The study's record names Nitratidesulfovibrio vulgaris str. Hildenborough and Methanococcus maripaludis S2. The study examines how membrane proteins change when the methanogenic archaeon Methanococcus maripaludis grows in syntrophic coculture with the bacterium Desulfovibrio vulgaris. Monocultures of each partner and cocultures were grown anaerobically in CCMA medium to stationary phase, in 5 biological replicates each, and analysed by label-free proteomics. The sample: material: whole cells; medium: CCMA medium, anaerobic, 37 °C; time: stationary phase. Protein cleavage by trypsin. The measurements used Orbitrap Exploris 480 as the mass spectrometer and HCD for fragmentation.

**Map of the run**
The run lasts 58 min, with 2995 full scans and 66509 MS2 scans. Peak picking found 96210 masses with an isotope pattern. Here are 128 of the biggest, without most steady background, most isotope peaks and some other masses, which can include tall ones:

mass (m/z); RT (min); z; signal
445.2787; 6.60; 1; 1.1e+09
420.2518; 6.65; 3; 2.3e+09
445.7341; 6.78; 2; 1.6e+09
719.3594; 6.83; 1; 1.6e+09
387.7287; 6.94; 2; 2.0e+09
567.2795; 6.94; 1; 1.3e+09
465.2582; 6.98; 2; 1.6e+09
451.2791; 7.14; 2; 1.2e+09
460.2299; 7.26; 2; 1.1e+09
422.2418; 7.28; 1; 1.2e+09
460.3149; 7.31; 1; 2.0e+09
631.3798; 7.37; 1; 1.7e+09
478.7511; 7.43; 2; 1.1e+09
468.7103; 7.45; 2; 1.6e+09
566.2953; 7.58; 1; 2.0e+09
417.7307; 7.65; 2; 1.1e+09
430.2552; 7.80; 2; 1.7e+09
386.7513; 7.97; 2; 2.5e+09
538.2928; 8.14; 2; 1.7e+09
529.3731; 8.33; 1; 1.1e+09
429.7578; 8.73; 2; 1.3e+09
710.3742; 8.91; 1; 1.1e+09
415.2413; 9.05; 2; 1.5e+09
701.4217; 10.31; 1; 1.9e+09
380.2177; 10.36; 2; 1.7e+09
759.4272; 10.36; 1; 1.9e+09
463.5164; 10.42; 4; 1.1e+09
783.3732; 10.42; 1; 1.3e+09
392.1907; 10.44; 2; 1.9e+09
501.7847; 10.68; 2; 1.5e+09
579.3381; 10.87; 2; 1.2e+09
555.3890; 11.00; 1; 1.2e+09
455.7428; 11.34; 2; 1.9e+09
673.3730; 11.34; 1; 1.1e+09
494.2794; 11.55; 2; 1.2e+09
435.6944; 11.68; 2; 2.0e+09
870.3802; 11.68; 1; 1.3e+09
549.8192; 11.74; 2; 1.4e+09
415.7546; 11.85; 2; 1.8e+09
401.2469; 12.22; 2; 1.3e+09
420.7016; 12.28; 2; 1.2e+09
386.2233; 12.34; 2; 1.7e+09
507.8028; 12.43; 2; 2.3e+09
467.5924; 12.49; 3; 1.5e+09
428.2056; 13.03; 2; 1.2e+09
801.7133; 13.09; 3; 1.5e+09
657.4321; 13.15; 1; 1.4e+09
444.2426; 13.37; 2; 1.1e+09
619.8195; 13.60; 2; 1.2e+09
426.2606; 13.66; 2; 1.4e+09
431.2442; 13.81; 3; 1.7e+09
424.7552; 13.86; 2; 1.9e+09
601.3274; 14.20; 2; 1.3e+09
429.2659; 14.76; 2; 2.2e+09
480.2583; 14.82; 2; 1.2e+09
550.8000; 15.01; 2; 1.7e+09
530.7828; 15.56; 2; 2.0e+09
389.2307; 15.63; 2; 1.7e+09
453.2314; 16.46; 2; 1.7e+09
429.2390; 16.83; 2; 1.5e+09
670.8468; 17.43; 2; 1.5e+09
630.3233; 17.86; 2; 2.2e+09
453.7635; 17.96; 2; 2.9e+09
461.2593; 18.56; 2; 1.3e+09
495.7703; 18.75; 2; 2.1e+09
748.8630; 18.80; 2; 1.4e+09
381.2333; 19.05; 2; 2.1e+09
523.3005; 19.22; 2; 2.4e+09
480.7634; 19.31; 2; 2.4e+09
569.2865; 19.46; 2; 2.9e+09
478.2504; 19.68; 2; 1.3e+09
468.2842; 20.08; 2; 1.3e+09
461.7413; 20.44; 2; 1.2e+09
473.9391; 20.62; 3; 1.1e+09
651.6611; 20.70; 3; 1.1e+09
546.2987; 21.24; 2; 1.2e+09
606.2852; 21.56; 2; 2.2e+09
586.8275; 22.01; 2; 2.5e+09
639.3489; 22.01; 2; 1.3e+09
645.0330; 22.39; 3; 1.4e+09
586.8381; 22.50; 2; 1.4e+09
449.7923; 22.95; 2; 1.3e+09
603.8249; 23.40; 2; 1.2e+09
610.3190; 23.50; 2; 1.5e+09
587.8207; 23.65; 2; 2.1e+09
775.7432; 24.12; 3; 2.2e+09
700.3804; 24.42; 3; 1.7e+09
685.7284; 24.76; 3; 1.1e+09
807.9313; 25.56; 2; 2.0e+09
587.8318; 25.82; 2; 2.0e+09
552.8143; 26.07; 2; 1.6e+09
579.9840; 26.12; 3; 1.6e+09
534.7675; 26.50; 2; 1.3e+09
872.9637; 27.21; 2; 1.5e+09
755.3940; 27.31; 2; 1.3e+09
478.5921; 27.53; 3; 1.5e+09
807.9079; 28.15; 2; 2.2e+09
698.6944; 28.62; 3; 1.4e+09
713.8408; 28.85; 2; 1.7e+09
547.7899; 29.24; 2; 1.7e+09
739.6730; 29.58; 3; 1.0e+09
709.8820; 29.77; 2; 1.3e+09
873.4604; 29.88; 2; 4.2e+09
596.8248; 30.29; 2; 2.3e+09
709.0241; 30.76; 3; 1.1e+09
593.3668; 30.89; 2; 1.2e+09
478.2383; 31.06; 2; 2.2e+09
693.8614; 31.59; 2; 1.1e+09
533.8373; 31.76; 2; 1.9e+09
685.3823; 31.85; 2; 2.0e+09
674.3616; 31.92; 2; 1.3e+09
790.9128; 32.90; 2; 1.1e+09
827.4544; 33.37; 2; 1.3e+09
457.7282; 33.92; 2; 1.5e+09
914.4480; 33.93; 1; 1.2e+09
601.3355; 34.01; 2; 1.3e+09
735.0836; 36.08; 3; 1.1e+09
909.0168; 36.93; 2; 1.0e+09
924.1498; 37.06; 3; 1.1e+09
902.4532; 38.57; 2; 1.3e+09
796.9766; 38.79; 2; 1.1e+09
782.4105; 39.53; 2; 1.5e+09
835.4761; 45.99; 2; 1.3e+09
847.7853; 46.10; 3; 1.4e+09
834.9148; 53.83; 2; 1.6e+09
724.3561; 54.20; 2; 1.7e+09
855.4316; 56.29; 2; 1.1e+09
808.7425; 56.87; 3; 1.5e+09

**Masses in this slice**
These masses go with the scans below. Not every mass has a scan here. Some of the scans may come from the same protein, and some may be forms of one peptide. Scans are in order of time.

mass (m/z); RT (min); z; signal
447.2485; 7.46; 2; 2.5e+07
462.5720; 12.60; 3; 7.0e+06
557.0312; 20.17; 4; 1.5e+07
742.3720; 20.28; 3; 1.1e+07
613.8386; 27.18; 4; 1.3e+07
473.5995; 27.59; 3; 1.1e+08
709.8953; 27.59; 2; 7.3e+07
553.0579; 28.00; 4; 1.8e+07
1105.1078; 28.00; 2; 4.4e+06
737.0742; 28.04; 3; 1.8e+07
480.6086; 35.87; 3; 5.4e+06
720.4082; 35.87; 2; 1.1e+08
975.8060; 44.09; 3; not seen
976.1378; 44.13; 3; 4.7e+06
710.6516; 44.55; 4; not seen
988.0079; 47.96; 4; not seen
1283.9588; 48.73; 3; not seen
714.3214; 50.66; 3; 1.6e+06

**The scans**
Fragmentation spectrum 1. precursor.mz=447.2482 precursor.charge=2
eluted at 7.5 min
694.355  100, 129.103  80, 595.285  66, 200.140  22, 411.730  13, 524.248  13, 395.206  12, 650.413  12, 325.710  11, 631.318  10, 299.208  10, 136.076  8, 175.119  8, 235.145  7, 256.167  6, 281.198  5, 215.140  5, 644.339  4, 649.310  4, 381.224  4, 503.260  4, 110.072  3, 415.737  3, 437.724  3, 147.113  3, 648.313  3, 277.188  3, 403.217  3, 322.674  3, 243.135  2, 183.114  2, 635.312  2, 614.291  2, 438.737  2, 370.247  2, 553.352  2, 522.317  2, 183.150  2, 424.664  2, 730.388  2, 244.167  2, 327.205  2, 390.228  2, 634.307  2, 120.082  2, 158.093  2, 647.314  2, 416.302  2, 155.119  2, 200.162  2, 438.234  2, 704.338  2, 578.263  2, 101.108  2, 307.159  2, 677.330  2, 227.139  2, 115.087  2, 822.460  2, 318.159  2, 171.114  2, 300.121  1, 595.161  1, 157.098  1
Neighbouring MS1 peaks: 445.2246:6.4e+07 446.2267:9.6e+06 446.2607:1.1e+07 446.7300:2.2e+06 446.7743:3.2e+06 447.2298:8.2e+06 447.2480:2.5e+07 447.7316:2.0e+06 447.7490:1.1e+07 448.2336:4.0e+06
Peptide candidates:
1. AKVAEGYR, probability 99%
Peak labels:
mz,ion
175.119,y1+
395.206,y3+
524.248,y4+
595.285,y5+
694.355,y6+
822.460,y7+
411.730,y7++
200.140,b2+
299.208,b3+
370.247,b4+
158.093,y1-NH3+
578.263,y5-NH3+
677.330,y6-NH3+
403.217,y7-NH3++
183.114,b2-NH3+
281.198,b3-H2O+
438.737,parent-NH3++
171.114,int. VA
101.108,immonium K
136.076,immonium Y

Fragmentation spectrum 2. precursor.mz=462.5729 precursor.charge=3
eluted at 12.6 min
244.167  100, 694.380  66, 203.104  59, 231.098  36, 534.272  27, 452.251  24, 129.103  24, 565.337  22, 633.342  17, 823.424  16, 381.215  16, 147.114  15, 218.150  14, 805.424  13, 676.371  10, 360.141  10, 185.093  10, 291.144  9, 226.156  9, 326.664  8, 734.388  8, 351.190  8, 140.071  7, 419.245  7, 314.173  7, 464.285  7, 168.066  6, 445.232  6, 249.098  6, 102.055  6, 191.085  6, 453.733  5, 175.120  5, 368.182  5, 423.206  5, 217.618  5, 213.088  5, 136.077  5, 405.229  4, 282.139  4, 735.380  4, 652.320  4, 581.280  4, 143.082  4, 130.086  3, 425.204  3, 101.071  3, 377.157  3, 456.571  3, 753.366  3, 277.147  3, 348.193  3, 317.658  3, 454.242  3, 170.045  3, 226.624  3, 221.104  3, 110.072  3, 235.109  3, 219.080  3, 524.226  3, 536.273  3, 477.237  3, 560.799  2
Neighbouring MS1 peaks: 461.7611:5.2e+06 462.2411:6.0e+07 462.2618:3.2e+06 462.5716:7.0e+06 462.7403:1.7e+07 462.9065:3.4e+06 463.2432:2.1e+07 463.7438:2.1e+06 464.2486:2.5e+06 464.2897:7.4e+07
Peptide candidates:
1. RGHTEATVDLMR, probability 99%
Peak labels:
mz,ion
175.120,y1+
419.245,y3+
534.272,y4+
633.342,y5+
734.388,y6+
805.424,y7+
351.190,b3+
226.624,b4++
581.280,b5+
291.144,b5++
652.320,b6+
326.664,b6++
753.366,b7+
217.618,b4-H2O++
282.139,b5-H2O++
317.658,b6-H2O++
368.182,b7-H2O++
456.571,parent-H2O+++
102.055,immonium E
110.072,immonium H
Probably mixed in: TEEIAYAK, charge 2, m/z 462.74; its peaks: y1+ 147.114, y2+ 218.150, b2+ 231.098, b3+ 360.141, y3+ 381.215, y4+ 452.251, y5+ 565.337, y6+ 694.380, y7+ 823.424

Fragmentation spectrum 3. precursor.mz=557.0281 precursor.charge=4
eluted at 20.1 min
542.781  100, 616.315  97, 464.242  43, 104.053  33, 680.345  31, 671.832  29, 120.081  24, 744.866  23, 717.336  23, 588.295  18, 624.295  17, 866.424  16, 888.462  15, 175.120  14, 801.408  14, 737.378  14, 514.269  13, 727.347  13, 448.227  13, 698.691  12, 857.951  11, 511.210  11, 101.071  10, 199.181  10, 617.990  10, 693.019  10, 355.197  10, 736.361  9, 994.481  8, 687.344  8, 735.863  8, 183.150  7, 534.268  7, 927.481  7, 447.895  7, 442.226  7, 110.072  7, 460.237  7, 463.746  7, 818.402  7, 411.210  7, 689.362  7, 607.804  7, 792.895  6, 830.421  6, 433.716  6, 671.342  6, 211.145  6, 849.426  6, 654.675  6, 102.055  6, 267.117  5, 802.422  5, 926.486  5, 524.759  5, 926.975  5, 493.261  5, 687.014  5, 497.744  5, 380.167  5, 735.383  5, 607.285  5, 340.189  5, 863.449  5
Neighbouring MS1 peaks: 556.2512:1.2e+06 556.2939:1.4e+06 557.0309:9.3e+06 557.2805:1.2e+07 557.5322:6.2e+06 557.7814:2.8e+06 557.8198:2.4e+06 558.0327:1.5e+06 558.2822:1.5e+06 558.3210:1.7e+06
Peptide candidates:
1. MNQHLLEQFGTTHERVER, probability 99%
Peak labels:
mz,ion
175.120,y1+
926.486,y7+
463.746,y7++
514.269,y8++
542.781,y9++
616.315,y10++
411.210,y10+++
680.345,y11++
744.866,y12++
801.408,y13++
857.951,y14++
617.990,y15+++
698.691,y17+++
511.210,b4+
624.295,b5+
737.378,b6+
866.424,b7+
433.716,b7++
994.481,b8+
497.744,b8++
534.268,y9-NH3++
607.804,y10-NH3++
671.832,y11-NH3++
735.863,y12-H2O++
792.895,y13-NH3++
380.167,int. NQH
101.071,immonium Q
102.055,immonium E
104.053,immonium M
110.072,immonium H
120.081,immonium F
736.361,y12-H2O++ isotope

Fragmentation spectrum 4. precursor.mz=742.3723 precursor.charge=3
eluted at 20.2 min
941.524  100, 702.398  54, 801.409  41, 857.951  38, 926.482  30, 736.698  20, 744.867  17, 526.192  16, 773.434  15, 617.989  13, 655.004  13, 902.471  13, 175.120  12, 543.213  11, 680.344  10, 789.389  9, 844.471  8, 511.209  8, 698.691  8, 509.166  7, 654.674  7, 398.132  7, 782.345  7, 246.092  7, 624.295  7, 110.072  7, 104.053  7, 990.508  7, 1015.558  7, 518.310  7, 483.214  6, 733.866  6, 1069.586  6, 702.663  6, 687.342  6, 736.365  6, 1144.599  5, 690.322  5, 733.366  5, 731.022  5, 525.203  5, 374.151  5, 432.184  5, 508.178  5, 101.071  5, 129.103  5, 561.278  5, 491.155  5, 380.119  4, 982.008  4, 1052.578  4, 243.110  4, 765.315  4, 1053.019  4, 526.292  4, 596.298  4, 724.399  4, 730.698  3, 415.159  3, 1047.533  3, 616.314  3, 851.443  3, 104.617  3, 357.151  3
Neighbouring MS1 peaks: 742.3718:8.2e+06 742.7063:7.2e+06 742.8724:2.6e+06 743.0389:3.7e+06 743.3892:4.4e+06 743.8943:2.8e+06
Same neutral mass as scan 3, at another charge and at about the same time. Recurring here: scan 3's y7+, y10++, y11++, y12++, y13++, y14++, y15+++ and y17+++.
Peptide candidates:
1. MNQHLLEQFGTTHERVER, probability 99%
Peak labels:
mz,ion
175.120,y1+
926.482,y7+
616.314,y10++
680.344,y11++
744.867,y12++
801.409,y13++
857.951,y14++
617.989,y15+++
990.508,y16++
1047.533,y17++
698.691,y17+++
246.092,b2+
374.151,b3+
511.209,b4+
624.295,b5+
483.214,a4+
596.298,a5+
736.365,parent-H2O+++
736.698,parent-NH3+++
101.071,immonium Q
104.053,immonium M
110.072,immonium H
Probably mixed in: GEGGNQPAAPSPFVR, charge 2, m/z 742.37; its peaks: b5+ 415.159, y4+ 518.310, y6+ 702.398, y7+ 773.434, b9+ 782.345, y8+ 844.471, y9+ 941.524, y10+ 1069.586

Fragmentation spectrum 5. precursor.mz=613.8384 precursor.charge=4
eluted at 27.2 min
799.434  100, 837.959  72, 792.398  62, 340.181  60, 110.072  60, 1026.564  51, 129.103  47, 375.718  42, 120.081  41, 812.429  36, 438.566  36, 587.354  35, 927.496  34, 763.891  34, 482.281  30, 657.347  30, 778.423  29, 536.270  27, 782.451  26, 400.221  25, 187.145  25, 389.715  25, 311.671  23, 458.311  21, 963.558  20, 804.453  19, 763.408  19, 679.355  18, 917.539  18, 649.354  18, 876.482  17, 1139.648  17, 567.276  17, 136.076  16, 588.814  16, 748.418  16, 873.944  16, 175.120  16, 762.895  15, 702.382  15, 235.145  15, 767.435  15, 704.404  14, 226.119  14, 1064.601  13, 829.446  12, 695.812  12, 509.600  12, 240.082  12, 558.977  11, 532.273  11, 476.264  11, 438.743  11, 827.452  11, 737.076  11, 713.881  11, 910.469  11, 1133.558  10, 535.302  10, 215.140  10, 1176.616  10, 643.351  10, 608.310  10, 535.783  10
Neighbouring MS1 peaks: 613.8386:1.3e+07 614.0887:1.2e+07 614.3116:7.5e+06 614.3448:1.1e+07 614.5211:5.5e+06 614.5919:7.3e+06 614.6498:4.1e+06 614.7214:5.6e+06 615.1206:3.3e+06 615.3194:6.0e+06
Peptide candidates:
1. DKAVAHGVPMGLHIVQPDEALVR, probability 98%
Peak labels:
mz,ion
175.120,y1+
458.311,y4+
587.354,y5+
702.382,y6+
799.434,y7+
400.221,y7++
927.496,y8+
1026.564,y9+
1139.648,y10+
837.959,y15++
558.977,y15+++
737.076,y21+++
311.671,b6++
679.355,b7+
340.181,b7++
778.423,b8+
389.715,b8++
532.273,b11++
1176.616,b12+
588.814,b12++
657.347,b13++
438.566,b13+++
713.881,b14++
476.264,b14+++
827.452,b16++
910.469,y8-NH3+
829.446,y15-NH3++
226.119,b2-H2O+
536.270,int. PMGLH
649.354,int. PMGLHI
110.072,immonium H

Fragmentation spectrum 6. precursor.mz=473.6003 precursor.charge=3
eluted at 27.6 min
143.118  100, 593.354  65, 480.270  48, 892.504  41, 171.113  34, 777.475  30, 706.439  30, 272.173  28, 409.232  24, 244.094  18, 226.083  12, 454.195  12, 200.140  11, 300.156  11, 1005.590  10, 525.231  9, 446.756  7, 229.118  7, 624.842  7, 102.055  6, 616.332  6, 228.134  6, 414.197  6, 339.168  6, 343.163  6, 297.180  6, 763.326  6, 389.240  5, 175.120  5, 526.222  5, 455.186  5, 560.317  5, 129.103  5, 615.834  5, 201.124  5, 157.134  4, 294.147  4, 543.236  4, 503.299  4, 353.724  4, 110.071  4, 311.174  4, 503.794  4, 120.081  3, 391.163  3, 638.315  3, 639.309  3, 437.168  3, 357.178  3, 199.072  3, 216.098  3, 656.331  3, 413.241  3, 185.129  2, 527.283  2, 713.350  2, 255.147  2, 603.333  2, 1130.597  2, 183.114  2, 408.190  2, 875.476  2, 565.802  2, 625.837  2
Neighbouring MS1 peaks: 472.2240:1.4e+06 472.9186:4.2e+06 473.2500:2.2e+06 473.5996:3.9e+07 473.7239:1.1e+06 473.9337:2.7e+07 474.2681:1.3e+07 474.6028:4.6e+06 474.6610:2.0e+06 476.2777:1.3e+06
Peptide candidates:
1. AVENLDAILAHPR, probability 99%
Peak labels:
mz,ion
175.120,y1+
272.173,y2+
409.232,y3+
480.270,y4+
593.354,y5+
297.180,y5++
706.439,y6+
353.724,y6++
777.475,y7+
389.240,y7++
892.504,y8+
446.756,y8++
1005.590,y9+
503.299,y9++
560.317,y10++
624.842,y11++
171.113,b2+
300.156,b3+
414.197,b4+
527.283,b5+
713.350,b7+
255.147,y2-NH3+
875.476,y8-NH3+
615.834,y11-H2O++
616.332,y11-NH3++
1130.597,b11-NH3+
565.802,b11-NH3++
143.118,a2+
157.134,int. AI-CO
185.129,int. AI
200.140,int. NL-CO
201.124,int. VE-CO
216.098,int. EN-CO
226.083,int. EN-H2O
228.134,int. NL
229.118,int. VE
244.094,int. EN
339.168,int. ENL-H2O
343.163,int. VEN
357.178,int. ENL
413.241,int. LDAI
102.055,immonium E
110.071,immonium H

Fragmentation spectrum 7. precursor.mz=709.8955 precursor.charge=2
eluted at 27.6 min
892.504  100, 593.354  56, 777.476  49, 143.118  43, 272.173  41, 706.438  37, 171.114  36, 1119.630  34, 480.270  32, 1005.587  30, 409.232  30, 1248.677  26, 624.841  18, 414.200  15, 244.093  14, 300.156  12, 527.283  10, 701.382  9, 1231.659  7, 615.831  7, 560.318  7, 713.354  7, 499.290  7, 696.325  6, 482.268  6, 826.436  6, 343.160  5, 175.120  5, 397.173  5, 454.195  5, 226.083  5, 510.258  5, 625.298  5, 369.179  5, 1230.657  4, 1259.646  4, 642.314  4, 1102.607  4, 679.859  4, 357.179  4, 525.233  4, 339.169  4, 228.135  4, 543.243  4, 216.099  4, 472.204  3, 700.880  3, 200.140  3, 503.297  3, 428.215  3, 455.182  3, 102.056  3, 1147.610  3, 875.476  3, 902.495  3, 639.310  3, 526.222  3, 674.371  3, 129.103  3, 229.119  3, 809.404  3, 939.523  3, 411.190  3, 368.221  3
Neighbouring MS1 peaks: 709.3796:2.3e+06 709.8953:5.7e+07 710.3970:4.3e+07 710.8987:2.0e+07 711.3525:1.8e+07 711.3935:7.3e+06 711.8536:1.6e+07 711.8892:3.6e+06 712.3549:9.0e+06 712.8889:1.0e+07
The same neutral mass as scan 6, at another charge and at about the same time. Shared peaks include that scan's y5+, y6+, y7+, y8+, y9+, y9++, y10++ and y11++.
Peptide candidates:
1. AVENLDAILAHPR, probability 99%
Peak labels:
mz,ion
175.120,y1+
272.173,y2+
409.232,y3+
480.270,y4+
593.354,y5+
706.438,y6+
777.476,y7+
892.504,y8+
1005.587,y9+
503.297,y9++
1119.630,y10+
560.318,y10++
1248.677,y11+
624.841,y11++
674.371,y12++
171.114,b2+
300.156,b3+
414.200,b4+
527.283,b5+
642.314,b6+
713.354,b7+
826.436,b8+
939.523,b9+
1147.610,b11+
875.476,y8-NH3+
1102.607,y10-NH3+
1230.657,y11-H2O+
1231.659,y11-NH3+
615.831,y11-H2O++
397.173,b4-NH3+
510.258,b5-NH3+
696.325,b7-NH3+
809.404,b8-NH3+
143.118,a2+
499.290,a5+
701.382,parent-NH3++
200.140,int. NL-CO
216.099,int. EN-CO
226.083,int. EN-H2O
228.135,int. NL
229.119,int. VE
244.093,int. EN
339.169,int. ENL-H2O
343.160,int. VEN
357.179,int. ENL
472.204,int. ENLD
102.056,immonium E

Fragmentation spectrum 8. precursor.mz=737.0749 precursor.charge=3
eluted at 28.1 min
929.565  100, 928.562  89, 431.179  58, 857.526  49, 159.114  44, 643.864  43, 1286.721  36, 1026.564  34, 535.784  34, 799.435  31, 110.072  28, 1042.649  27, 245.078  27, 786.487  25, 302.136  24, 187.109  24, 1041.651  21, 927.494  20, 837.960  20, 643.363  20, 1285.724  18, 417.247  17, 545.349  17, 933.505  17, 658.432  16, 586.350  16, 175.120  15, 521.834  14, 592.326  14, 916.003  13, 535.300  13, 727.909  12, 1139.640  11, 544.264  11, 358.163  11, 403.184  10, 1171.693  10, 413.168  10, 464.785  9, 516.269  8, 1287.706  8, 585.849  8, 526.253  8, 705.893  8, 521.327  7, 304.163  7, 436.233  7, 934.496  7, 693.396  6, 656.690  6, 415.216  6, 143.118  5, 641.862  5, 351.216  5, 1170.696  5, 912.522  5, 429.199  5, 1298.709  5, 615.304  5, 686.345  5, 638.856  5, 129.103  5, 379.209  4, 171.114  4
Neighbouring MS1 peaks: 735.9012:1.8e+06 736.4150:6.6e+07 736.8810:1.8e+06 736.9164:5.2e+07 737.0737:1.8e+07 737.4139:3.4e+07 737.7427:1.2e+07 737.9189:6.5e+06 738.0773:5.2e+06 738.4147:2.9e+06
Against scan 5, the neutral mass is about 243.12 Da lighter. Shared peaks include that scan's y1+, y7+, y8+, y9+, y10+ and y15++. Moved by the same mass, divided by the ion's charge: scan 5's b7+ to 436.233 (b5+ here), b8+ to 535.300 (b6+ here), b12+ to 933.505 (b10+ here), b13++ to 535.784 (b11++ here), b14++ to 592.326 (b12++ here).
Peptide candidates:
1. AVAHGVPMGLHIVQPDEALVR, probability 99%
Peak labels:
mz,ion
175.120,y1+
799.435,y7+
927.494,y8+
1026.564,y9+
1139.640,y10+
638.856,y11++
837.960,y15++
916.003,y17++
656.690,y18+++
171.114,b2+
379.209,b4+
436.233,b5+
535.300,b6+
933.505,b10+
535.784,b11++
592.326,b12++
641.862,b13++
705.893,b14++
143.118,a2+
351.216,a4+
413.168,int. PDEA
429.199,int. DEAL
526.253,int. PDEAL
110.072,immonium H
Probably mixed in: SVDEIAAQLKLER, charge 2, m/z 736.41; its peaks: b2+ 187.109, b3+ 302.136, y2+ 304.163, y3+ 417.247, b4+ 431.179, b5+ 544.264, b6+ 615.304, y5+ 658.432, y6+ 786.487, y7+ 857.526, y8+ 928.562, y9+ 1041.651, y10+ 1170.696, y11+ 1285.724

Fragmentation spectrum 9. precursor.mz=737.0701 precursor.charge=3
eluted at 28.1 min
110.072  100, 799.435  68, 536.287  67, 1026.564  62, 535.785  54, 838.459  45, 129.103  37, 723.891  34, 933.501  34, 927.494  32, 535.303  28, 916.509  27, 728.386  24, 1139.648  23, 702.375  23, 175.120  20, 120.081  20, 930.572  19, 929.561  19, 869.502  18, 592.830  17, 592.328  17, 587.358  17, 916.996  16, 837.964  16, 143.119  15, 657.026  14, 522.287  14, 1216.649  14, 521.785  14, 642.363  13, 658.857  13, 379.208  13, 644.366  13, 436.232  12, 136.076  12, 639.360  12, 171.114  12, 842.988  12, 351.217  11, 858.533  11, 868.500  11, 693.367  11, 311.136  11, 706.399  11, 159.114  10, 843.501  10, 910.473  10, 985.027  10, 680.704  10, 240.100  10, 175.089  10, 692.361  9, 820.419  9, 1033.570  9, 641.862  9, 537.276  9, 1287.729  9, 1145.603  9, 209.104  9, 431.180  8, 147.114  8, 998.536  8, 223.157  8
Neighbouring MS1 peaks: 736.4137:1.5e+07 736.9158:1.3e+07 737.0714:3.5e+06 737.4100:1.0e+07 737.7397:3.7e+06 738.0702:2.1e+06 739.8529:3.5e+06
Same precursor as scan 8 and at about the same time. The peaks in common include scan 8's b12++, b13++, y1+, y7+, y8+, y9+, y10+ and y15++.
Peptide candidates:
1. AVAHGVPMGLHIVQPDEALVR, probability 99%
Peak labels:
mz,ion
175.120,y1+
587.358,y5+
702.375,y6+
799.435,y7+
927.494,y8+
1026.564,y9+
1139.648,y10+
837.964,y15++
171.114,b2+
379.208,b4+
436.232,b5+
535.303,b6+
820.419,b9+
933.501,b10+
535.785,b11++
592.328,b12++
641.862,b13++
910.473,y8-NH3+
143.119,a2+
351.217,a4+
209.104,int. AH
110.072,immonium H
536.287,b11++ isotope
592.830,b12++ isotope
642.363,b13++ isotope

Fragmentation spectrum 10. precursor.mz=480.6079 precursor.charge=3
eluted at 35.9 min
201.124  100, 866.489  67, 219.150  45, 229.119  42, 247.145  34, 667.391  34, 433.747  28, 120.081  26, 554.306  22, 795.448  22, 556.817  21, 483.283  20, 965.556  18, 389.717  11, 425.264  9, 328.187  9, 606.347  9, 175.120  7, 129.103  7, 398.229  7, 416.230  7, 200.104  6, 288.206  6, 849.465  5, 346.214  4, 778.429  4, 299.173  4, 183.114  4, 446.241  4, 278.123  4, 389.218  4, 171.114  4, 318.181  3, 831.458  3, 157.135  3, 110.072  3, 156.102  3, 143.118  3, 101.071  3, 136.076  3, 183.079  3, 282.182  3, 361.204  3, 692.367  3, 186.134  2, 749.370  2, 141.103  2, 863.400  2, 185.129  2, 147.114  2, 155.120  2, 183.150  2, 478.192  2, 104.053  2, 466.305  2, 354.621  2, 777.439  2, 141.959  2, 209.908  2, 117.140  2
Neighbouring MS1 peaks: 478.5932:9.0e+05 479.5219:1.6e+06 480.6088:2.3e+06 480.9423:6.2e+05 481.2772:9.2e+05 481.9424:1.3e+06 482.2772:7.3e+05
Peptide candidates:
1. DLVFVAQIEHIR, probability 99%
Peak labels:
mz,ion
175.120,y1+
288.206,y2+
425.264,y3+
554.306,y4+
667.391,y5+
795.448,y6+
398.229,y6++
866.489,y7+
433.747,y7++
965.556,y8+
483.283,y8++
556.817,y9++
606.347,y10++
229.119,b2+
328.187,b3+
777.439,y6-H2O+
778.429,y6-NH3+
389.717,y6-NH3++
849.465,y7-NH3+
201.124,a2+
143.118,int. VA-CO
171.114,int. VA
200.104,int. AQ
219.150,int. VF-CO
247.145,int. VF
299.173,int. VAQ
318.181,int. FVA
346.214,int. VFV
446.241,int. FVAQ
101.071,immonium Q
110.072,immonium H
120.081,immonium F

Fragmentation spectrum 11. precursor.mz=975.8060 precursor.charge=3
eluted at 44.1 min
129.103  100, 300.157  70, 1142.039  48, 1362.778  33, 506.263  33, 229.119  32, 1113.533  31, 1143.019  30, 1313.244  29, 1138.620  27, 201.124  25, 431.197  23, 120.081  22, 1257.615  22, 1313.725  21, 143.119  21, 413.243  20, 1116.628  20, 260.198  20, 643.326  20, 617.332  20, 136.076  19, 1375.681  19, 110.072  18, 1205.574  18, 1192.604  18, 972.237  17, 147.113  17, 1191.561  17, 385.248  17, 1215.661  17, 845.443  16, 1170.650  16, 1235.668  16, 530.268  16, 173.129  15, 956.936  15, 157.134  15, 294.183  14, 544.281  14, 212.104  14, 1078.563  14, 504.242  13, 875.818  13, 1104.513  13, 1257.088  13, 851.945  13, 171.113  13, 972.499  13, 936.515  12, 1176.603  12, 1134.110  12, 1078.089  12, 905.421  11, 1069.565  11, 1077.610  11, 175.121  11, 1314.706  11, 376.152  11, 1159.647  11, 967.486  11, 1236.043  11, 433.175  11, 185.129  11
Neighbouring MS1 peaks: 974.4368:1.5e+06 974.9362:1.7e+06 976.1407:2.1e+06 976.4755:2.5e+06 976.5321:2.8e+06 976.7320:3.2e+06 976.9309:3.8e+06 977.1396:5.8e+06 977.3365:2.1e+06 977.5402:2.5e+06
Peptide candidates:
1. LDAIMVGPYDLSGSMGLTAQFDHPDFK, probability 99%
Peak labels:
mz,ion
147.113,y1+
294.183,y2+
506.263,y4+
643.326,y5+
905.421,y7+
1104.513,y9+
1205.574,y10+
1375.681,y12+
1113.533,y20++
1142.039,y21++
1191.561,y22++
1257.088,y23++
229.119,b2+
300.157,b3+
413.243,b4+
544.281,b5+
129.103,y1-H2O+
1257.615,b12-H2O+
201.124,a2+
385.248,a4+
376.152,int. PYD
431.197,int. DAIM
433.175,int. GPYD
110.072,immonium H
120.081,immonium F
136.076,immonium Y

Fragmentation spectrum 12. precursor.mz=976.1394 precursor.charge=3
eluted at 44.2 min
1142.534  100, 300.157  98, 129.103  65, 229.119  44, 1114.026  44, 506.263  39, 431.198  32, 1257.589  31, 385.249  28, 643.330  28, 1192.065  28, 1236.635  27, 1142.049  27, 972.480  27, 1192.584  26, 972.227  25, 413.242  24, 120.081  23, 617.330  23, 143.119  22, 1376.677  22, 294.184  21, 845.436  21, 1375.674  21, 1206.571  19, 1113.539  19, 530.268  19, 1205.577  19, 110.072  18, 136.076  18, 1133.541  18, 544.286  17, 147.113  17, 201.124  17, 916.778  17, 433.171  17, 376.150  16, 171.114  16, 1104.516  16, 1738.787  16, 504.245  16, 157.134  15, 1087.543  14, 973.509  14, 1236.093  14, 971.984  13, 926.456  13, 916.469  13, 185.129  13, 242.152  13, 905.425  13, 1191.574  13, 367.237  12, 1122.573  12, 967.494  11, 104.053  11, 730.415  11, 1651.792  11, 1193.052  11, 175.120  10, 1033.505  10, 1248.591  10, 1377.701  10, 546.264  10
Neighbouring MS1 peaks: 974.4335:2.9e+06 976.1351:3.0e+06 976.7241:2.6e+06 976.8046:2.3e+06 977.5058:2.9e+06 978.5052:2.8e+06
Peptide candidates:
1. LDAIMVGPYDLSGSMGLTAQFDHPDFK isolated at M+1, probability 70%
2. LDAIMVGPYDLSGSMGLTAQ[+0.9840]FDHPDFK, probability 20%
A deamidated peptide is hard to tell from a heavier isotope of the unmodified one.
Peak labels (best match):
mz,ion
147.113,y1+
294.184,y2+
506.263,y4+
643.330,y5+
905.425,y7+
1104.516,y9+
1205.577,y10+
1375.674,y12+
1113.539,y20++
1142.049,y21++
1191.574,y22++
229.119,b2+
300.157,b3+
413.242,b4+
544.286,b5+
129.103,y1-H2O+
1248.591,y23-NH3++
201.124,a2+
385.249,a4+
376.150,int. PYD
431.198,int. DAIM
104.053,immonium M
110.072,immonium H
120.081,immonium F
136.076,immonium Y
1192.065,y22++ isotope
1206.571,y10+ isotope
1376.677,y12+ isotope

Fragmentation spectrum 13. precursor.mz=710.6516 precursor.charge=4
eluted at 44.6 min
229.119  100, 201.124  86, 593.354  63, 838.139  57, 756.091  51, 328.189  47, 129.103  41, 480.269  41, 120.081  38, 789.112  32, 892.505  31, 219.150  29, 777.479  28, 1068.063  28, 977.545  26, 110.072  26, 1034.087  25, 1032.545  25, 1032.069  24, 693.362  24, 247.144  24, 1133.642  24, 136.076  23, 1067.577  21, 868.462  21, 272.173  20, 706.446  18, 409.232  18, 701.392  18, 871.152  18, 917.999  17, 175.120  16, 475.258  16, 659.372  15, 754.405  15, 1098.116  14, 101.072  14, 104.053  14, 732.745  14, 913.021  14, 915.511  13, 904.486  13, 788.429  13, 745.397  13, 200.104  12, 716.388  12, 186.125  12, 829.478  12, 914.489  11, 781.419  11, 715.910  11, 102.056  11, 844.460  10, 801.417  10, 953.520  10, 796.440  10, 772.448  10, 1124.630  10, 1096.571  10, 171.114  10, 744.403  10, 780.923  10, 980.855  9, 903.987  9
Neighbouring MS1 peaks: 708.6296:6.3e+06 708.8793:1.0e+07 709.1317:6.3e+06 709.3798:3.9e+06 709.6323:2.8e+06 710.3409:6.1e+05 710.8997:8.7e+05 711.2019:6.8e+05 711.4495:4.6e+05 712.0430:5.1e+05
Compared with scan 10, this peptide measures about 1399.78 Da heavier. Recurring here: scan 10's b2+, b3+ and y1+. Shifted by that mass, divided by the ion's charge: scan 10's y6++ to 1098.116 (y19++ here), y7++ to 1133.642 (y20++ here).
Peptide candidates:
1. DLVFVAQIEHIRAVENLDAILAHPR, probability 99%
Peak labels:
mz,ion
175.120,y1+
272.173,y2+
409.232,y3+
480.269,y4+
593.354,y5+
706.446,y6+
777.479,y7+
892.505,y8+
913.021,y16++
977.545,y17++
1034.087,y18++
1098.116,y19++
1133.642,y20++
756.091,y20+++
789.112,y21+++
838.139,y22+++
871.152,y23+++
229.119,b2+
328.189,b3+
475.258,b4+
917.999,b16++
1032.069,b18++
1067.577,b19++
701.392,y13-NH3++
1124.630,y20-H2O++
201.124,a2+
171.114,int. VA
200.104,int. AQ
219.150,int. VF-CO
247.144,int. VF
101.072,immonium Q
102.056,immonium E
110.072,immonium H
120.081,immonium F

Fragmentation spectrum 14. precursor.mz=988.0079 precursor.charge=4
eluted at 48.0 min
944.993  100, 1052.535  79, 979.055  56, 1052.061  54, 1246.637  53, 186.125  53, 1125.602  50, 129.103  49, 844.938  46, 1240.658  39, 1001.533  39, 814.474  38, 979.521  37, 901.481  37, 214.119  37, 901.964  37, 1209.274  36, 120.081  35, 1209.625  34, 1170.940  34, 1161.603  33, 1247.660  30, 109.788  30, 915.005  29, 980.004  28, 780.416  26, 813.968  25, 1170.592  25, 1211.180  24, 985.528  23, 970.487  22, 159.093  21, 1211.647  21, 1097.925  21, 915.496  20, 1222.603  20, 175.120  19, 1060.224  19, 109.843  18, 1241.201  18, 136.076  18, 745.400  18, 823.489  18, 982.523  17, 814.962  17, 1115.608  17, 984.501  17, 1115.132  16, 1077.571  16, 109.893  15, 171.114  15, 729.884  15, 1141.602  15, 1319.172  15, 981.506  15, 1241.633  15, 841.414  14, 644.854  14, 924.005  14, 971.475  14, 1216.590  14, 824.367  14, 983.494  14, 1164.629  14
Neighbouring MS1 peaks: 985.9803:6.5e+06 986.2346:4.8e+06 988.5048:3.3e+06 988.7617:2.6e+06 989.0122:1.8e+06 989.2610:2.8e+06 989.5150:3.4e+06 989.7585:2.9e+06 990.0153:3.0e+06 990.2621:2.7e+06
Peptide candidates:
1. LGLPMMVAHNTSSMGTAFTISIEAAEGVTTGVSAADRVR, probability 90%
Peak labels:
mz,ion
175.120,y1+
644.854,y13++
780.416,y16++
844.938,y17++
901.481,y18++
944.993,y19++
1001.533,y20++
1052.061,y21++
1125.602,y22++
1211.647,y24++
1222.603,y36+++
171.114,b2+
983.494,parent-H2O++++
120.081,immonium F

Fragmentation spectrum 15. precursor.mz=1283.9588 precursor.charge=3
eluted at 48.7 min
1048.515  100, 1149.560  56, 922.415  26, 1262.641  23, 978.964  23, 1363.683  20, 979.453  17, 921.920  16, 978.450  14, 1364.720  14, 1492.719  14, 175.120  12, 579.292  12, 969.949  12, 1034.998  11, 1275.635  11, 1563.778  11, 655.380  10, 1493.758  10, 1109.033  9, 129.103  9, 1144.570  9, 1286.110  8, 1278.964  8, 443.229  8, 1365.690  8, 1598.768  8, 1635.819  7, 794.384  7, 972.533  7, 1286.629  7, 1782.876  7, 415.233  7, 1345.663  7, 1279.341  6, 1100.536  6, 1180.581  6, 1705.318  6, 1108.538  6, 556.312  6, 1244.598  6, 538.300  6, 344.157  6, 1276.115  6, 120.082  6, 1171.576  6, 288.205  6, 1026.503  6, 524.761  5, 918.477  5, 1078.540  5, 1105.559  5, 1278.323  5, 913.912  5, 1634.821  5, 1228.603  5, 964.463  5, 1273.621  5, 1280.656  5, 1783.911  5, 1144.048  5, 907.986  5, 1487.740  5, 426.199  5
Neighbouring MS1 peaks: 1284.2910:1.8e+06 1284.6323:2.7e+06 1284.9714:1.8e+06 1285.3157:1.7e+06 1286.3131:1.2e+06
Peptide candidates:
1. TGQGVLVADDADRENEGDLIFAAETLTPAQMAMMIR, probability 90%
Peak labels:
mz,ion
175.120,y1+
288.205,y2+
1048.515,y9+
524.761,y9++
1149.560,y10+
1262.641,y11+
1363.683,y12+
1563.778,y14+
1634.821,y15+
344.157,b4+
443.229,b5+
556.312,b6+
655.380,b7+
921.920,b18++
978.450,b19++
1034.998,b20++
1108.538,b21++
1144.048,b22++
426.199,b5-NH3+
538.300,b6-H2O+
969.949,b19-NH3++
1286.110,b25-NH3++
415.233,a5+
120.082,immonium F
922.415,b18++ isotope
1109.033,b21++ isotope
1635.819,y15+ isotope

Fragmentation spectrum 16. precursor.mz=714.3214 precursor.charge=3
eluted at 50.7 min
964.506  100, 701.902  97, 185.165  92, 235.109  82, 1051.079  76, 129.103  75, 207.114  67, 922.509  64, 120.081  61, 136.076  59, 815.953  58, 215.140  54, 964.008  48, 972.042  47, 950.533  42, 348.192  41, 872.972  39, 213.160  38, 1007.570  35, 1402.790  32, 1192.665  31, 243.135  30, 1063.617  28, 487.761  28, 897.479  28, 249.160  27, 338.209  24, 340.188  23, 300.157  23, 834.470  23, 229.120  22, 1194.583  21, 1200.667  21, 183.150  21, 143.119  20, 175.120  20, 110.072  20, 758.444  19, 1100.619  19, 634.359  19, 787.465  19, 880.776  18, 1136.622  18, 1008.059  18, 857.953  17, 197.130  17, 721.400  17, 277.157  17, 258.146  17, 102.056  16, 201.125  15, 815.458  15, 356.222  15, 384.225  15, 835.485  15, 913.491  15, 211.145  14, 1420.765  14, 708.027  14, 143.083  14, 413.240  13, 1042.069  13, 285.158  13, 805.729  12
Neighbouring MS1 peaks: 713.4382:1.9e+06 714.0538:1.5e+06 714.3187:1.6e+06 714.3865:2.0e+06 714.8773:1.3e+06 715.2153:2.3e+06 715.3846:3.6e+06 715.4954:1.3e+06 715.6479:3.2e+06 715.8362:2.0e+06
Peptide candidates: none found

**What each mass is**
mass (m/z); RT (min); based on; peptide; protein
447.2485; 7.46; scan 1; AKVAEGYR; HPCH/HPAI aldolase family protein (Q72F71)
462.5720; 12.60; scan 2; RGHTEATVDLMR; ribB
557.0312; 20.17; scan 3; MNQHLLEQFGTTHERVER; ribB
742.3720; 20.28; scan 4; MNQHLLEQFGTTHERVER; ribB
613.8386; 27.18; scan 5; DKAVAHGVPMGLHIVQPDEALVR; HPCH/HPAI aldolase family protein (Q72F71)
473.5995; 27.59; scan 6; AVENLDAILAHPR; HPCH/HPAI aldolase family protein (Q72F71)
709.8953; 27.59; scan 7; AVENLDAILAHPR; HPCH/HPAI aldolase family protein (Q72F71)
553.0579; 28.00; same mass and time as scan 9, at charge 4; AVAHGVPMGLHIVQPDEALVR; HPCH/HPAI aldolase family protein (Q72F71)
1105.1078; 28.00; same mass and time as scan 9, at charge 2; AVAHGVPMGLHIVQPDEALVR; HPCH/HPAI aldolase family protein (Q72F71)
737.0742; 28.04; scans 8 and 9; AVAHGVPMGLHIVQPDEALVR; HPCH/HPAI aldolase family protein (Q72F71)
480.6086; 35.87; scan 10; DLVFVAQIEHIR; HPCH/HPAI aldolase family protein (Q72F71)
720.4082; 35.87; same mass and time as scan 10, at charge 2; DLVFVAQIEHIR; HPCH/HPAI aldolase family protein (Q72F71)
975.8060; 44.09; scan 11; LDAIMVGPYDLSGSMGLTAQFDHPDFK; HPCH/HPAI aldolase family protein (Q72F71)
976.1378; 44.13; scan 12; LDAIMVGPYDLSGSMGLTAQFDHPDFK isolated at M+1 (uncertain); HPCH/HPAI aldolase family protein (Q72F71)
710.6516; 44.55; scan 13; DLVFVAQIEHIRAVENLDAILAHPR; HPCH/HPAI aldolase family protein (Q72F71)
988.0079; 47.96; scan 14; LGLPMMVAHNTSSMGTAFTISIEAAEGVTTGVSAADRVR; ribB
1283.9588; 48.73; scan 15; TGQGVLVADDADRENEGDLIFAAETLTPAQMAMMIR; ribB
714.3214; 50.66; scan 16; unknown; -

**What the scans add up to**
- Scans 1, 5, 6, 7, 8, 9, 10, 11, 12 and 13: 7 peptides of HPCH/HPAI aldolase family protein (DVU_0343, Q72F71, Nitratidesulfovibrio vulgaris). These scans cover residues 146-197 and 205-235 of its 260 residues.
- Scans 2, 3, 4, 14 and 15: 4 peptides of 3,4-dihydroxy-2-butanone 4-phosphate synthase (ribB, Q72B63, Nitratidesulfovibrio vulgaris). These scans cover residues 1-18, 25-60, 78-116 and 151-162 of its 214 residues.